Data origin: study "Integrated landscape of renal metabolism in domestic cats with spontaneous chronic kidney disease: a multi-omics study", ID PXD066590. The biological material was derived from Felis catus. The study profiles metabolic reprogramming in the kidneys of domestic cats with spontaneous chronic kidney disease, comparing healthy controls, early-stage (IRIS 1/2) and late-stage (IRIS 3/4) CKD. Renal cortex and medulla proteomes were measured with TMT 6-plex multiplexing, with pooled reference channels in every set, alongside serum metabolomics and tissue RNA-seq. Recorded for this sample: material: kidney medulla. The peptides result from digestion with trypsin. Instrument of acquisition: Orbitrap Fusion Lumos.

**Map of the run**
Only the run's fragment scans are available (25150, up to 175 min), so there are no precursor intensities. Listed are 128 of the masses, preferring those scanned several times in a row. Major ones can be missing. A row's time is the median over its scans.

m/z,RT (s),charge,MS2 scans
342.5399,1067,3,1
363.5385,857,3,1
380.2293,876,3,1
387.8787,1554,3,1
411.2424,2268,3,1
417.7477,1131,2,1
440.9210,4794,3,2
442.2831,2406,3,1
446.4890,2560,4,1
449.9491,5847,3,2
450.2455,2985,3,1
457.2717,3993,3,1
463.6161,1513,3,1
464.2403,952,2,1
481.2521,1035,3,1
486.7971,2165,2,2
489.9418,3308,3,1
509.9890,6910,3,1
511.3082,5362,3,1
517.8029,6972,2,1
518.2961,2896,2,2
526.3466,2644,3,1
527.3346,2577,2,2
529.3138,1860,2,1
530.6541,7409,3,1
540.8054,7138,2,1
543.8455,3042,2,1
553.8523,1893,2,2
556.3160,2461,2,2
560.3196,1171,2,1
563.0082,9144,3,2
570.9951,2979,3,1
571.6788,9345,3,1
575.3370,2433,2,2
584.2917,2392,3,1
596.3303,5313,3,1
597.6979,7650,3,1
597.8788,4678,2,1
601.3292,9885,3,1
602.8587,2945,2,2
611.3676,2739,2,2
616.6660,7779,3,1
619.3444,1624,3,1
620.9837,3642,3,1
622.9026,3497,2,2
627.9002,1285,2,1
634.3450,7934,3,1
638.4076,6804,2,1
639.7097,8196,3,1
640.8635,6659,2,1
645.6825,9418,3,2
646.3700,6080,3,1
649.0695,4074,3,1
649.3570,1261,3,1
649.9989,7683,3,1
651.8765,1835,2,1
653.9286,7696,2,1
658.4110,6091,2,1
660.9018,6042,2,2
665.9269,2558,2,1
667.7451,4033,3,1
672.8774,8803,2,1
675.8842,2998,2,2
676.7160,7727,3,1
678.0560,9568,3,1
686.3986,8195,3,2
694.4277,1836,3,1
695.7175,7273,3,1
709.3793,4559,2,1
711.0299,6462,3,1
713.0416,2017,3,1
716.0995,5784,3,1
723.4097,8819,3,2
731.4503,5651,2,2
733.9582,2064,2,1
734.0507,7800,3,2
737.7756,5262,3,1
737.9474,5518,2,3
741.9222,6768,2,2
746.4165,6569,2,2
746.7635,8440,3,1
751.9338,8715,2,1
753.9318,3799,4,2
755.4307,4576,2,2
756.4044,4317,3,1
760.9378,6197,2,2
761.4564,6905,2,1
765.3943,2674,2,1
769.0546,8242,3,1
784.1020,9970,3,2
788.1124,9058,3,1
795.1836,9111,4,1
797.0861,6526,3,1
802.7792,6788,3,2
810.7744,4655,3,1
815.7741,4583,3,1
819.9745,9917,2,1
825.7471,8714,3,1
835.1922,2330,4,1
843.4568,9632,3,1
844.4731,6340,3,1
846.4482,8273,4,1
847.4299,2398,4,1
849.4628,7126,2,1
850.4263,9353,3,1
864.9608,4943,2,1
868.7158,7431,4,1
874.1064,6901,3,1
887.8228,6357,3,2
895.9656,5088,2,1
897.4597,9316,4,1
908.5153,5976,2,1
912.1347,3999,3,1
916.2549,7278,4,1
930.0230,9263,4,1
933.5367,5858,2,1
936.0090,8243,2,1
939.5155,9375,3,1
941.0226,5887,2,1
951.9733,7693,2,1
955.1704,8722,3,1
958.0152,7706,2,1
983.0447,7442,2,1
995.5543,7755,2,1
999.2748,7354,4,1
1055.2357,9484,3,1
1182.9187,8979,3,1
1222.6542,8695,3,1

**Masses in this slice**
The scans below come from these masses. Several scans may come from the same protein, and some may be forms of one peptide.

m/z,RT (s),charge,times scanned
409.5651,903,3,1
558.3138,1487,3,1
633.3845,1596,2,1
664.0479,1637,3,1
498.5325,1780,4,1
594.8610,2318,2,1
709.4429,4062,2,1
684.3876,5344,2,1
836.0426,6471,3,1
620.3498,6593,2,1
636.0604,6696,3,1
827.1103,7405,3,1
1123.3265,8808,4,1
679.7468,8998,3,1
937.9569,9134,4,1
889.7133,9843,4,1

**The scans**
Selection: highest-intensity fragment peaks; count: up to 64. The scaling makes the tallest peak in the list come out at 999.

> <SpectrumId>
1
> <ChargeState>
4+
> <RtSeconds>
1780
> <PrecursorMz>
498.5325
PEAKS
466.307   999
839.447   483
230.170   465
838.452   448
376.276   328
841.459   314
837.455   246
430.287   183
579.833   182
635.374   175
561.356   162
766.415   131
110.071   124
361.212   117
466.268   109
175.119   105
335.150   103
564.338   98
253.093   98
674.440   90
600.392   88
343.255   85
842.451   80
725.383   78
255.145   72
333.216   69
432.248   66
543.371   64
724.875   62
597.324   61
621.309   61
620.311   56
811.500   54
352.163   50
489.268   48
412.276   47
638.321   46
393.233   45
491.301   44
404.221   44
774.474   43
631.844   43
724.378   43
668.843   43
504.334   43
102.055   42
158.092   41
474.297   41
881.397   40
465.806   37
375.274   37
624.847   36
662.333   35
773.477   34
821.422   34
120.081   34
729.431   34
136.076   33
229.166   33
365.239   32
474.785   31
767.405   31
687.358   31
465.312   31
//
Shortlist: {"[TMT6plex]-LSIGEGQQ[Deamidated]HHLGGAK[TMT6plex]": "50%", "[TMT6plex]-LSIGEGQ[Deamidated]QHHLGGAK[TMT6plex]": "50%"}
The site of the modification is ambiguous.
Source protein: Fibrinogen C-terminal domain-containing protein (FGG, A0ABI7YZQ5)
Fragment assignments under the best match:
tag ion 230.170
y1 376.276
b2 430.287
y4 561.356
imm. H 110.071
y7-NH3^2+ 466.268
y5 674.440
b4 600.392
b1 343.255
y12^2+ isotope 725.383
b3 543.371
y12^2+ 724.875
y6 811.500
b2-H2O 412.276
y10^2+ 631.844
y3 504.334
imm. E 102.055
b5 729.431
y7^2+ 474.785
y11-H2O^2+ 687.358

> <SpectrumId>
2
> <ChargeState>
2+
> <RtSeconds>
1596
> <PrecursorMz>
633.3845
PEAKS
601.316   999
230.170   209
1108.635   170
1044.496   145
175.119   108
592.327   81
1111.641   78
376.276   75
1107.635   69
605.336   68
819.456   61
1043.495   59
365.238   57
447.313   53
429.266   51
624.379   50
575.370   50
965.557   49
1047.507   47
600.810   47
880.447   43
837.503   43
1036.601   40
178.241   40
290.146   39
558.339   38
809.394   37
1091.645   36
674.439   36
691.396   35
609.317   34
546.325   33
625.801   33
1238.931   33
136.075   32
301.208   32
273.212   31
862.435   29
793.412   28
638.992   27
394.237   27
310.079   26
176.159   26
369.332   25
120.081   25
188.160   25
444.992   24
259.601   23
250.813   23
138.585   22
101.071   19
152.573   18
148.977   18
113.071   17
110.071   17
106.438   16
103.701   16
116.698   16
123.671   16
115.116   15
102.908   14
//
Shortlist: {"[TMT6plex]-AQYVQAK[TMT6plex]": "99%"}
Source protein: THUMP domain-containing protein (THUMPD1, A0ABI7YZD9)
Fragment assignments:
tag ion 230.170
b3 592.327
y1 376.276
b5 819.456
y2 447.313
b2 429.266
precursor-H2O^2+ 624.379
y3 575.370
y6 965.557
y5 837.503
y3-NH3 558.339
y4 674.439
b4 691.396
imm. Y 136.075
b1 301.208
a1 273.212
imm. Q 101.071

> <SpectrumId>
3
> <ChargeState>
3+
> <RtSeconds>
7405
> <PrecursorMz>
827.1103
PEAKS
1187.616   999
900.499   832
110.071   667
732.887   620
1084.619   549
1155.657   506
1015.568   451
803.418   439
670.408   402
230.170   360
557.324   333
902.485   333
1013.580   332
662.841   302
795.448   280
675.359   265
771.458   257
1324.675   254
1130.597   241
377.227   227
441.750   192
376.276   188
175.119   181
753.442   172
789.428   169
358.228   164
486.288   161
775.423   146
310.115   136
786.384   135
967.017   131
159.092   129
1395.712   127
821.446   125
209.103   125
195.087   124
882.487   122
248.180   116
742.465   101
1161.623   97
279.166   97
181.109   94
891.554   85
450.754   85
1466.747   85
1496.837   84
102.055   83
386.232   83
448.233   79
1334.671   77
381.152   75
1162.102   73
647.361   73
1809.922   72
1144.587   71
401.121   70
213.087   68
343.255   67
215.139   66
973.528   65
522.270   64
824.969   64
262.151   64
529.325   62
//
Shortlist: {"[TMT6plex]-QQALTELAAHGDLVQGAVWSR": "99%"}
Source protein: Coronin (LOC101093982, A0ABI7WHQ9)
Fragment assignments:
y11 1187.616
b6 900.499
imm. H 110.071
b12^2+ 732.887
b8 1084.619
b9 1155.657
y9 1015.568
y7 803.418
b4 670.408
tag ion 230.170
b3 557.324
y8 902.485
b7 1013.580
y12^2+ 662.841
y6 675.359
b5 771.458
y12 1324.675
y10 1130.597
y1 175.119
b5-H2O 753.442
b13^2+ 789.428
b1 358.228
b2 486.288
internal HGD 310.115
y7-NH3 786.384
b17^2+ 967.017
imm. W 159.092
y13 1395.712
internal AH 209.103
internal HG 195.087
b6-H2O 882.487
internal AH-CO 181.109
y14 1466.747
imm. E 102.055
y3 448.233
internal AHGD 381.152
y17 1809.922
b20-NH3^2+ 1144.587
internal LT 215.139
y2 262.151
a3 529.325

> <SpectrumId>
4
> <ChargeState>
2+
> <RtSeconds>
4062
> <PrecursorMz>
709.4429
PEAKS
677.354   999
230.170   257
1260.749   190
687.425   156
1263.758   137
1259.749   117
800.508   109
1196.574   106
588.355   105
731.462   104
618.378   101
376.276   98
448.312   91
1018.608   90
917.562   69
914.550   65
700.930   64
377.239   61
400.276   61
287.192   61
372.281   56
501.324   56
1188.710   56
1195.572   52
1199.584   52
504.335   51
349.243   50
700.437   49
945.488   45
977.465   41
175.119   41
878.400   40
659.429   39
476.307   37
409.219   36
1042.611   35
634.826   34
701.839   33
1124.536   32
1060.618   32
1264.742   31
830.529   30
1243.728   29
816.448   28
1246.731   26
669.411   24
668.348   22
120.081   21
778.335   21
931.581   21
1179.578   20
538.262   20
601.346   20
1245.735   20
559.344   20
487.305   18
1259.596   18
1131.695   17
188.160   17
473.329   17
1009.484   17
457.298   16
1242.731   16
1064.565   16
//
Shortlist: {"[TMT6plex]-GLTSVINQK[TMT6plex]": "99%"}
Source protein: L-lactate dehydrogenase (LDHB, A0ABI7YQD8)
Fragment assignments:
tag ion 230.170
b5 687.425
b6 800.508
b4 588.355
y4 731.462
y3 618.378
y1 376.276
y7 1018.608
y6 917.562
b7 914.550
precursor-NH3^2+ 700.930
b2 400.276
b1 287.192
a2 372.281
b3 501.324
y2 504.335
precursor-H2O^2+ 700.437
a5 659.429
b8 1042.611
y5 830.529
b5-H2O 669.411
y3-NH3 601.346
y2-NH3 487.305
y8 1131.695
a3 473.329

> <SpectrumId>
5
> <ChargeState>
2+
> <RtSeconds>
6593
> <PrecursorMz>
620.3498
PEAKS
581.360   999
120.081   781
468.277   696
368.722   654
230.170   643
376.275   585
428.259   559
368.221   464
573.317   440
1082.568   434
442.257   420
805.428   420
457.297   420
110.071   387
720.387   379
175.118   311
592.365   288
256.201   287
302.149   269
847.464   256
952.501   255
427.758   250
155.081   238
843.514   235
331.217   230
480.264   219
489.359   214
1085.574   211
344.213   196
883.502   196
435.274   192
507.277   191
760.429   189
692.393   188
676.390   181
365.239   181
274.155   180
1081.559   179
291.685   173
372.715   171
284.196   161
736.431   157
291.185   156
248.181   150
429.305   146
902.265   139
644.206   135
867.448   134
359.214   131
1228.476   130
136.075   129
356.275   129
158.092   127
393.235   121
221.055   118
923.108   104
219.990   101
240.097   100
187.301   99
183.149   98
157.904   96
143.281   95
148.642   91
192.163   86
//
Shortlist: {"[TMT6plex]-YSPVEFLR": "99%"}
Source protein: Tr-type G domain-containing protein (EFL1, A0ABI7XSQ3)
Fragment assignments:
imm. F 120.081
tag ion 230.170
b5 805.428
y1 175.118
y7 847.464
b6 952.501
b2 480.264
y3 435.274
y6 760.429
b4 676.390
a1 365.239
imm. Y 136.075
y1-NH3 158.092
b1 393.235

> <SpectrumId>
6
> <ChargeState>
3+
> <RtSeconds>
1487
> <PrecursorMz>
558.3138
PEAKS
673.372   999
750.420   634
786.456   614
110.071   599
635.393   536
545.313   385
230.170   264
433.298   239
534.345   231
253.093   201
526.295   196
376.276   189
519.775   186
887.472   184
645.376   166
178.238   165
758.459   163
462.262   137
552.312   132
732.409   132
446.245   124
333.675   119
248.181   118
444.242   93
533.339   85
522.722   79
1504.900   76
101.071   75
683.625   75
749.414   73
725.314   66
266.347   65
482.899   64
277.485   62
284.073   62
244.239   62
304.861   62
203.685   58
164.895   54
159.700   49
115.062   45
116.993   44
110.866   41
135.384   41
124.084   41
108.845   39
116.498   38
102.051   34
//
Shortlist: {"[TMT6plex]-DTVQIHDTTGK[TMT6plex]": "99%"}
Source protein: Fibrinogen C-terminal domain-containing protein (FGG, A0ABI7YZQ5)
Fragment assignments:
b4 673.372
y5 750.420
b5 786.456
imm. H 110.071
y4 635.393
b3 545.313
tag ion 230.170
y2 433.298
y3 534.345
internal HD 253.093
y1 376.276
b7^2+ 519.775
y6 887.472
a4 645.376
a5 758.459
b6^2+ 462.262
precursor-H2O^3+ 552.312
y5-H2O 732.409
b2 446.245
y6^2+ 444.242
imm. Q 101.071

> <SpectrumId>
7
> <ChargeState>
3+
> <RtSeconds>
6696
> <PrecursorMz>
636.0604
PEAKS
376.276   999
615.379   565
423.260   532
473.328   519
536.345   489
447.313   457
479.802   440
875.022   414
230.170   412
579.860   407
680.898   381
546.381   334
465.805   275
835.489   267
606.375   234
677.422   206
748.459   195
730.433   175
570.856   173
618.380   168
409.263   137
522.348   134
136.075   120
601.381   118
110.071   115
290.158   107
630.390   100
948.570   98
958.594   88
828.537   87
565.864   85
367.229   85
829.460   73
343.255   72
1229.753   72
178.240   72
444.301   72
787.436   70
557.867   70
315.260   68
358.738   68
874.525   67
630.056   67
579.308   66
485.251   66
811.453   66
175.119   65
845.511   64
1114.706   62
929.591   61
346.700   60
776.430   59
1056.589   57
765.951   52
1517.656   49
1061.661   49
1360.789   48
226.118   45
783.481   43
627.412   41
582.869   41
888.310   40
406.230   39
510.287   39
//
Shortlist: {"[TMT6plex]-K[TMT6plex]EELLSAMVAK[TMT6plex]": "99%"}
Source protein: Coronin (LOC101093982, A0ABI7WHQ9)
Fragment assignments:
y1 376.276
b7^2+ 615.379
b3^2+ 423.260
b5^2+ 536.345
y2 447.313
b4^2+ 479.802
tag ion 230.170
b6^2+ 579.860
b8^2+ 680.898
y3 546.381
y6 835.489
b7-H2O^2+ 606.375
y4 677.422
y5 748.459
b9^2+ 730.433
b6-H2O^2+ 570.856
precursor-NH3^3+ 630.390
y7 948.570
b4 958.594
b7 1229.753
b2^2+ 358.738
precursor-H2O^3+ 630.056
b3 845.511
b10^2+ 765.951
y8 1061.661
b8 1360.789

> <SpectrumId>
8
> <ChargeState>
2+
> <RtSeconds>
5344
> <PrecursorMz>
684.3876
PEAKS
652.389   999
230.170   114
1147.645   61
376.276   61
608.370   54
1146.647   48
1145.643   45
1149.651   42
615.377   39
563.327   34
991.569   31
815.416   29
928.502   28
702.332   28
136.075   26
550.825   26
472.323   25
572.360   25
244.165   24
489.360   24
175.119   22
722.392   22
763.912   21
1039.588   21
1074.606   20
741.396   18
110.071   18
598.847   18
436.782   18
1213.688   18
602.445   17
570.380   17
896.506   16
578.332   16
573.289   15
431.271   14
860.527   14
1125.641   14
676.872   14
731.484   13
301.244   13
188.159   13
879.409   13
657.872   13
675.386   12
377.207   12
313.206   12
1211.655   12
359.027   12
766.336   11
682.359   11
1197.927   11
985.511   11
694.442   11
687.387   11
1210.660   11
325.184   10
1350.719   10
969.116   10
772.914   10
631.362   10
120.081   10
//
Shortlist: {"[TMT6plex]-M[Oxidation]MEEILK[TMT6plex]": "90%"}
Source protein: Fibrinogen C-terminal domain-containing protein (FGG, A0ABI7YZQ5)
Fragment assignments:
precursor-CH4SO^2+ 652.389
tag ion 230.170
y1 376.276
y6 991.569
b5-CH4SO 815.416
b6-CH4SO 928.502
b4-CH4SO 702.332
y2 489.360
y3 602.445
b3-CH4SO 573.289
y5 860.527
y4 731.484
b5 879.409
precursor-H2O^2+ 675.386
b1 377.207
b4 766.336

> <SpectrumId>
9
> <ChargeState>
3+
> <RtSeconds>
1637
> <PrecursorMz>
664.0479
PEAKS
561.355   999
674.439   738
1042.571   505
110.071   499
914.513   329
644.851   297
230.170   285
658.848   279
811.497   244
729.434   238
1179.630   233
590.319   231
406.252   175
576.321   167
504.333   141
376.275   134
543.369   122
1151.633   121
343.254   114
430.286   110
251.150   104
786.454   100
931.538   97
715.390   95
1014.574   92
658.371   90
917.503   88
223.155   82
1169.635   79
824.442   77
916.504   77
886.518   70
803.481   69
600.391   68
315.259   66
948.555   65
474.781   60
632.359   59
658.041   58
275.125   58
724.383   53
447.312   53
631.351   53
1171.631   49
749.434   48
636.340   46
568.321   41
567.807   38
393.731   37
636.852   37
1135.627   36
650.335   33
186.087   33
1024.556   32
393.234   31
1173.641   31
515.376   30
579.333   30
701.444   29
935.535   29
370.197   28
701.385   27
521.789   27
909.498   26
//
Shortlist: {"[TMT6plex]-LSIGEGQQHHLGGAK[TMT6plex]": "99%"}
Source protein: Fibrinogen C-terminal domain-containing protein (FGG, A0ABI7YZQ5)
Fragment assignments:
y4 561.355
y5 674.439
b8 1042.571
imm. H 110.071
b7 914.513
tag ion 230.170
b10^2+ 658.848
y6 811.497
b5 729.434
b9 1179.630
b9^2+ 590.319
y6^2+ 406.252
y3 504.333
y1 376.275
b3 543.369
a9 1151.633
b1 343.254
b2 430.286
internal HL 251.150
b6 786.454
y7-NH3 931.538
b11^2+ 715.390
a8 1014.574
precursor-NH3^3+ 658.371
internal HL-CO 223.155
y14^2+ 824.442
a7 886.518
b4 600.391
a1 315.259
y7 948.555
y7^2+ 474.781
precursor-H2O^3+ 658.041
internal HH 275.125
y12^2+ 724.383
y2 447.312
y10^2+ 631.351
b10-NH3^2+ 650.335
internal GQ 186.087
b8-H2O 1024.556
a3 515.376

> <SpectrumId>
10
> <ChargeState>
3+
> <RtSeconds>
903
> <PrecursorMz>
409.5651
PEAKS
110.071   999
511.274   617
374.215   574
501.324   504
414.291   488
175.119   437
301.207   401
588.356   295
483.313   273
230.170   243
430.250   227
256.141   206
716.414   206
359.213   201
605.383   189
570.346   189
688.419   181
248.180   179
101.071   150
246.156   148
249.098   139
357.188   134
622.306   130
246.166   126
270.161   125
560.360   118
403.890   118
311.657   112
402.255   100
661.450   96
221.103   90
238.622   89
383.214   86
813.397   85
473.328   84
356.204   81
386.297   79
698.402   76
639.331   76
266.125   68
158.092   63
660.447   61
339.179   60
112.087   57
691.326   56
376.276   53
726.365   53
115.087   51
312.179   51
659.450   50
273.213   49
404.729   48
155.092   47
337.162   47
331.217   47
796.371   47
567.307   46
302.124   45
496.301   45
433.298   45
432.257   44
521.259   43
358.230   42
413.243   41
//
Shortlist: {"[TMT6plex]-ALSSQHQAR": "99%"}
Source protein: 78 kDa glucose-regulated protein (HSPA5, A0ABI7ZXH2)
Fragment assignments:
imm. H 110.071
y4 511.274
y3 374.215
b3 501.324
b2 414.291
y1 175.119
b1 301.207
b4 588.356
b3-H2O 483.313
tag ion 230.170
y4^2+ 256.141
b5 716.414
b4-H2O 570.346
a5 688.419
imm. Q 101.071
y2 246.156
y3-NH3 357.188
y5-NH3 622.306
a4 560.360
precursor-NH3^3+ 403.890
y5-NH3^2+ 311.657
y7 813.397
a3 473.328
y3-H2O 356.204
a2 386.297
b5-H2O 698.402
y5 639.331
internal QH 266.125
y1-NH3 158.092
imm. R-NH3 112.087
y6 726.365
a1 273.213
internal HQA 337.162
y7-NH3 796.371

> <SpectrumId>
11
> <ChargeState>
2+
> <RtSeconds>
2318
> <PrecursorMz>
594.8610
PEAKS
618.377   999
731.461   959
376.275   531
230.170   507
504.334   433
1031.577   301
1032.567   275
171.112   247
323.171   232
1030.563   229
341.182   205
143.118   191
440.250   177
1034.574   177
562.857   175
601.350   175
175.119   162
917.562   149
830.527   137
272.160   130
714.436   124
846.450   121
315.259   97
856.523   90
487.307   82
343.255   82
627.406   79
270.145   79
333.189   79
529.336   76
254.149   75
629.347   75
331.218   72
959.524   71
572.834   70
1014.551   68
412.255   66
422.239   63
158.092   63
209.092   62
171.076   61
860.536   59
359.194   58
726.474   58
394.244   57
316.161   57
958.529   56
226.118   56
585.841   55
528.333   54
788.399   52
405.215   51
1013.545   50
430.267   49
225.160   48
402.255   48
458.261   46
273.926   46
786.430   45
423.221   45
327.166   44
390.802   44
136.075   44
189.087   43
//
Compared with scan 4, this peptide measures about 229.16 Da lighter. The peaks in common include scan 4's y1, y2, y3, y4, y5 and y6. Moved by the same mass: that scan's b2 to 171.112, b3 to 272.160, b4 to 359.194, b5 to 458.261.
Shortlist: {"GLTSVINQK[TMT6plex]": "99%"}
Source protein: L-lactate dehydrogenase (LDHB, A0ABI7YQD8)
Fragment assignments:
y3 618.377
y4 731.461
y1 376.275
tag ion 230.170
y2 504.334
b2 171.112
b4-H2O 341.182
a2 143.118
b5-H2O 440.250
y3-NH3 601.350
y6 917.562
y5 830.527
b3 272.160
y4-NH3 714.436
y2-NH3 487.307
b3-H2O 254.149
internal TS-H2O 171.076
b4 359.194
a5 430.267
b5 458.261
internal TS 189.087

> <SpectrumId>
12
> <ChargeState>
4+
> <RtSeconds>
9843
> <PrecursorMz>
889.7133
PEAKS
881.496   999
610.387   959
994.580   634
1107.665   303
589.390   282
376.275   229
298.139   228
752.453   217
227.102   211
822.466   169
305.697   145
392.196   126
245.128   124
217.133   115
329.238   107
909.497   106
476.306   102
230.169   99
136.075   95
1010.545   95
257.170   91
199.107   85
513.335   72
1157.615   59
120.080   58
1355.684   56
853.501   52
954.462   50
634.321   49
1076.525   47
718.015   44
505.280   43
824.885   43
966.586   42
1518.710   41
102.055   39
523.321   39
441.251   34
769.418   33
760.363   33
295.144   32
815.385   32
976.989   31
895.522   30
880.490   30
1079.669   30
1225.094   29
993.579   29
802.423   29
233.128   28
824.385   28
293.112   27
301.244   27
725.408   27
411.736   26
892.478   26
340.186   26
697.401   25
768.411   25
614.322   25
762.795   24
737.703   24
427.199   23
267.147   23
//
Shortlist: {"[TMT6plex]-VFLYELLPEAPFFLEC[Carbamidomethyl]NSFTSPDPHK[TMT6plex]": "99%"}
Source protein: Coronin (LOC101093982, A0ABI7WHQ9)
Fragment assignments:
b5 881.496
y3 610.387
b6 994.580
b7 1107.665
b3 589.390
y1 376.275
internal PEA 298.139
b4 752.453
internal PE 227.102
y5 822.466
y3^2+ 305.697
internal PFF 392.196
internal PF 245.128
internal PF-CO 217.133
b1 329.238
y6 909.497
b2 476.306
tag ion 230.169
imm. Y 136.075
y7 1010.545
y2^2+ 257.170
internal PE-CO 199.107
y2 513.335
y8 1157.615
imm. F 120.080
a5 853.501
y14^2+ 954.462
internal PFFLE 634.321
y16^2+ 1076.525
y16^3+ 718.015
internal PFFL 505.280
y12^2+ isotope 824.885
a6 966.586
y11 1518.710
imm. E 102.055
internal FF 295.144
y12-H2O^2+ 815.385
a7 1079.669
y19^2+ 1225.094
y12^2+ 824.385
internal YE 293.112
a1 301.244
y4 725.408
y5^2+ 411.736
y6-NH3 892.478
internal LPE 340.186
internal FF-CO 267.147

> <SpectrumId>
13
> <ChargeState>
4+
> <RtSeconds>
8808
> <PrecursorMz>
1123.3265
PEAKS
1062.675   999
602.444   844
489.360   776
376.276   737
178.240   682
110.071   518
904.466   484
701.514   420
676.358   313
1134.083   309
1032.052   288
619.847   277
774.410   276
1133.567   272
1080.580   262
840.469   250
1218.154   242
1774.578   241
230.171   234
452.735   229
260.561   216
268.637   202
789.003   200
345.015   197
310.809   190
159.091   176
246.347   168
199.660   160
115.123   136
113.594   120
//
Shortlist: {"[TMT6plex]-EVAM[Oxidation]VELTTTNLEWLHGC[Carbamidomethyl]PPPYHTFEEPTYVLLK[TMT6plex] at M+1": "90%"}
Source protein: Cytochrome c oxidase subunit 1 (MT-CO1, P48888)
Fragment assignments:
y7 1062.675
y3 602.444
y2 489.360
y1 376.276
imm. H 110.071
b6 904.466
y4 701.514
b4 676.358
y15^2+ 1032.052
y16^2+ 1080.580
b6-CH4SO 840.469
tag ion 230.171
imm. W 159.091

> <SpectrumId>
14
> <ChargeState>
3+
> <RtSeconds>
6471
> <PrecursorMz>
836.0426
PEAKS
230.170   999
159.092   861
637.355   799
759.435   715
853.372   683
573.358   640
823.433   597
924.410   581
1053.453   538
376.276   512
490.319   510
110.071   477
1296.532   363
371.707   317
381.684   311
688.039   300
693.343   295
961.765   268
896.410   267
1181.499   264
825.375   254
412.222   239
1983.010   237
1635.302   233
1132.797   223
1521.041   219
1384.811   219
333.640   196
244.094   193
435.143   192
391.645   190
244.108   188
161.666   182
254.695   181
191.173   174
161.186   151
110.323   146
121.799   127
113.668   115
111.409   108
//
Shortlist: {"[TMT6plex]-YEGNC[Carbamidomethyl]AEQDGSGWWM[Oxidation]NK[TMT6plex]": "99%"}
Source protein: Fibrinogen C-terminal domain-containing protein (FGG, A0ABI7YZQ5)
Fragment assignments:
tag ion 230.170
imm. W 159.092
y3 637.355
y4-CH4SO 759.435
b5 853.372
y3-CH4SO 573.358
y4 823.433
b6 924.410
b7 1053.453
y1 376.276
y2 490.319
b9 1296.532
b4 693.343
a6 896.410
a5 825.375
y4^2+ 412.222
internal QD 244.094
internal GW 244.108

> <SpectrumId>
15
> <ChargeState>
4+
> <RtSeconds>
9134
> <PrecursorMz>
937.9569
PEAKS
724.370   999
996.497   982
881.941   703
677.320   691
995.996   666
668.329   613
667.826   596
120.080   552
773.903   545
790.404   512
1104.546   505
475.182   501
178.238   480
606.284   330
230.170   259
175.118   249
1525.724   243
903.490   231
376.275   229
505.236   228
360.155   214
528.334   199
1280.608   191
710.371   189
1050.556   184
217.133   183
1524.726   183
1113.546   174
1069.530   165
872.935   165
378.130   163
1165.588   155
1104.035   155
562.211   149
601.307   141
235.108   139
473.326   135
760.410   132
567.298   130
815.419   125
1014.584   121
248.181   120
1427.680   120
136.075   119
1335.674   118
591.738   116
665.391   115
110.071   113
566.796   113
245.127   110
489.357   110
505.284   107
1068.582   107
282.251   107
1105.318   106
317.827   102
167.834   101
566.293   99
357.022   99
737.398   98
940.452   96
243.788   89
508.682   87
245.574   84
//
Shortlist: {"[TMT6plex]-QVAHLGC[Carbamidomethyl]HSDLVTDLDFSPFDDFLLATGSADR": "99%"}
Source protein: Coronin (LOC101093982, A0ABI7WHQ9)
Fragment assignments:
b11^2+ 724.370
b16^2+ isotope 996.497
b14^2+ 881.941
y7 677.320
b16^2+ 995.996
b10^2+ isotope 668.329
b10^2+ 667.826
imm. F 120.080
b12^2+ 773.903
y8 790.404
internal PFDD 475.182
y6 606.284
tag ion 230.170
y1 175.118
y14 isotope 1525.724
y9 903.490
y5 505.236
internal PFD 360.155
b3 528.334
y12 1280.608
y10 1050.556
internal PF-CO 217.133
y14 1524.726
b17^2+ 1069.530
b14-H2O^2+ 872.935
internal FDD 378.130
y11 1165.588
b18-H2O^2+ 1104.035
b9-H2O^2+ 601.307
internal FS 235.108
b8^2+ isotope 567.298
b13-H2O^2+ 815.419
y13 1427.680
b4 665.391
imm. H 110.071
b8^2+ 566.796
internal PF 245.127

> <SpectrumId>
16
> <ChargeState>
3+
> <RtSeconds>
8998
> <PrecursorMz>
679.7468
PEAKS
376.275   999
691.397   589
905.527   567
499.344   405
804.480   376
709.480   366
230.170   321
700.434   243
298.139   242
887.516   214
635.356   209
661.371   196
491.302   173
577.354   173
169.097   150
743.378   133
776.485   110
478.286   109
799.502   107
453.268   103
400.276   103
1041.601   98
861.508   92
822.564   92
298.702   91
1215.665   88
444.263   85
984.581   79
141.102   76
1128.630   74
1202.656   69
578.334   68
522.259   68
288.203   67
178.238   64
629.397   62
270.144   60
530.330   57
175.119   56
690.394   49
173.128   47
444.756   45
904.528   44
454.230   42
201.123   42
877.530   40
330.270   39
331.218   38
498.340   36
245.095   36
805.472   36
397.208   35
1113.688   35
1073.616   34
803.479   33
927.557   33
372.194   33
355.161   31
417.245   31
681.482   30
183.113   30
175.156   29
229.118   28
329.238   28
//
Shortlist: {"[TMT6plex]-VAVPLLSSGGQVAVLELR": "99%"}
Source protein: Coronin (LOC101093982, A0ABI7WHQ9)
Fragment assignments:
b3 499.344
b5 709.480
tag ion 230.170
y6 700.434
y7 799.502
b2 400.276
y10 1041.601
b6 822.564
y12 1215.665
y9 984.581
y11 1128.630
y2 288.203
y5 629.397
y4 530.330
y1 175.119
y8 927.557
y3 417.245
a5 681.482
b1 329.238

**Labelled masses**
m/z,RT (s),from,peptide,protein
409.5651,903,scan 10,[TMT6plex]-ALSSQHQAR,HSPA5
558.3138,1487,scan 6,[TMT6plex]-DTVQIHDTTGK[TMT6plex],FGG
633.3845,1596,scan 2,[TMT6plex]-AQYVQAK[TMT6plex],THUMPD1
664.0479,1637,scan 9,[TMT6plex]-LSIGEGQQHHLGGAK[TMT6plex],FGG
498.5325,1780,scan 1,[TMT6plex]-LSIGEGQQ[Deamidated]HHLGGAK[TMT6plex] (site uncertain),FGG
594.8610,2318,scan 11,GLTSVINQK[TMT6plex],LDHB
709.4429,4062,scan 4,[TMT6plex]-GLTSVINQK[TMT6plex],LDHB
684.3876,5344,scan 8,[TMT6plex]-M[Oxidation]MEEILK[TMT6plex],FGG
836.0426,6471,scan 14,[TMT6plex]-YEGNC[Carbamidomethyl]AEQDGSGWWM[Oxidation]NK[TMT6plex],FGG
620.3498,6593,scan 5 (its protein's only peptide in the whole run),[TMT6plex]-YSPVEFLR,EFL1 (rests on one peptide)
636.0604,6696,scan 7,[TMT6plex]-K[TMT6plex]EELLSAMVAK[TMT6plex],Coronin (A0ABI7WHQ9)
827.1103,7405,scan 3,[TMT6plex]-QQALTELAAHGDLVQGAVWSR,Coronin (A0ABI7WHQ9)
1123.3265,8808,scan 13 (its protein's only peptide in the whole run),[TMT6plex]-EVAM[Oxidation]VELTTTNLEWLHGC[Carbamidomethyl]PPPYHTFEEPTYVLLK[TMT6plex] at M+1,MT-CO1 (rests on one peptide)
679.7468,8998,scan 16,[TMT6plex]-VAVPLLSSGGQVAVLELR,Coronin (A0ABI7WHQ9)
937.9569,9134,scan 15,[TMT6plex]-QVAHLGC[Carbamidomethyl]HSDLVTDLDFSPFDDFLLATGSADR,Coronin (A0ABI7WHQ9)
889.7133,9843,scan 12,[TMT6plex]-VFLYELLPEAPFFLEC[Carbamidomethyl]NSFTSPDPHK[TMT6plex],Coronin (A0ABI7WHQ9)

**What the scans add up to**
- Scans 1, 6, 8, 9 and 14: 4 peptides of Fibrinogen C-terminal domain-containing protein (FGG, A0ABI7YZQ5). These scans cover residues 115-121, 167-177, 359-375 and 429-443 of its 448 residues.
- Scans 3, 7, 12, 15 and 16: 5 peptides of Coronin (LOC101093982, A0ABI7WHQ9). These scans cover residues 69-100, 158-178, 509-526, 753-778 and 891-901 of its 925 residues.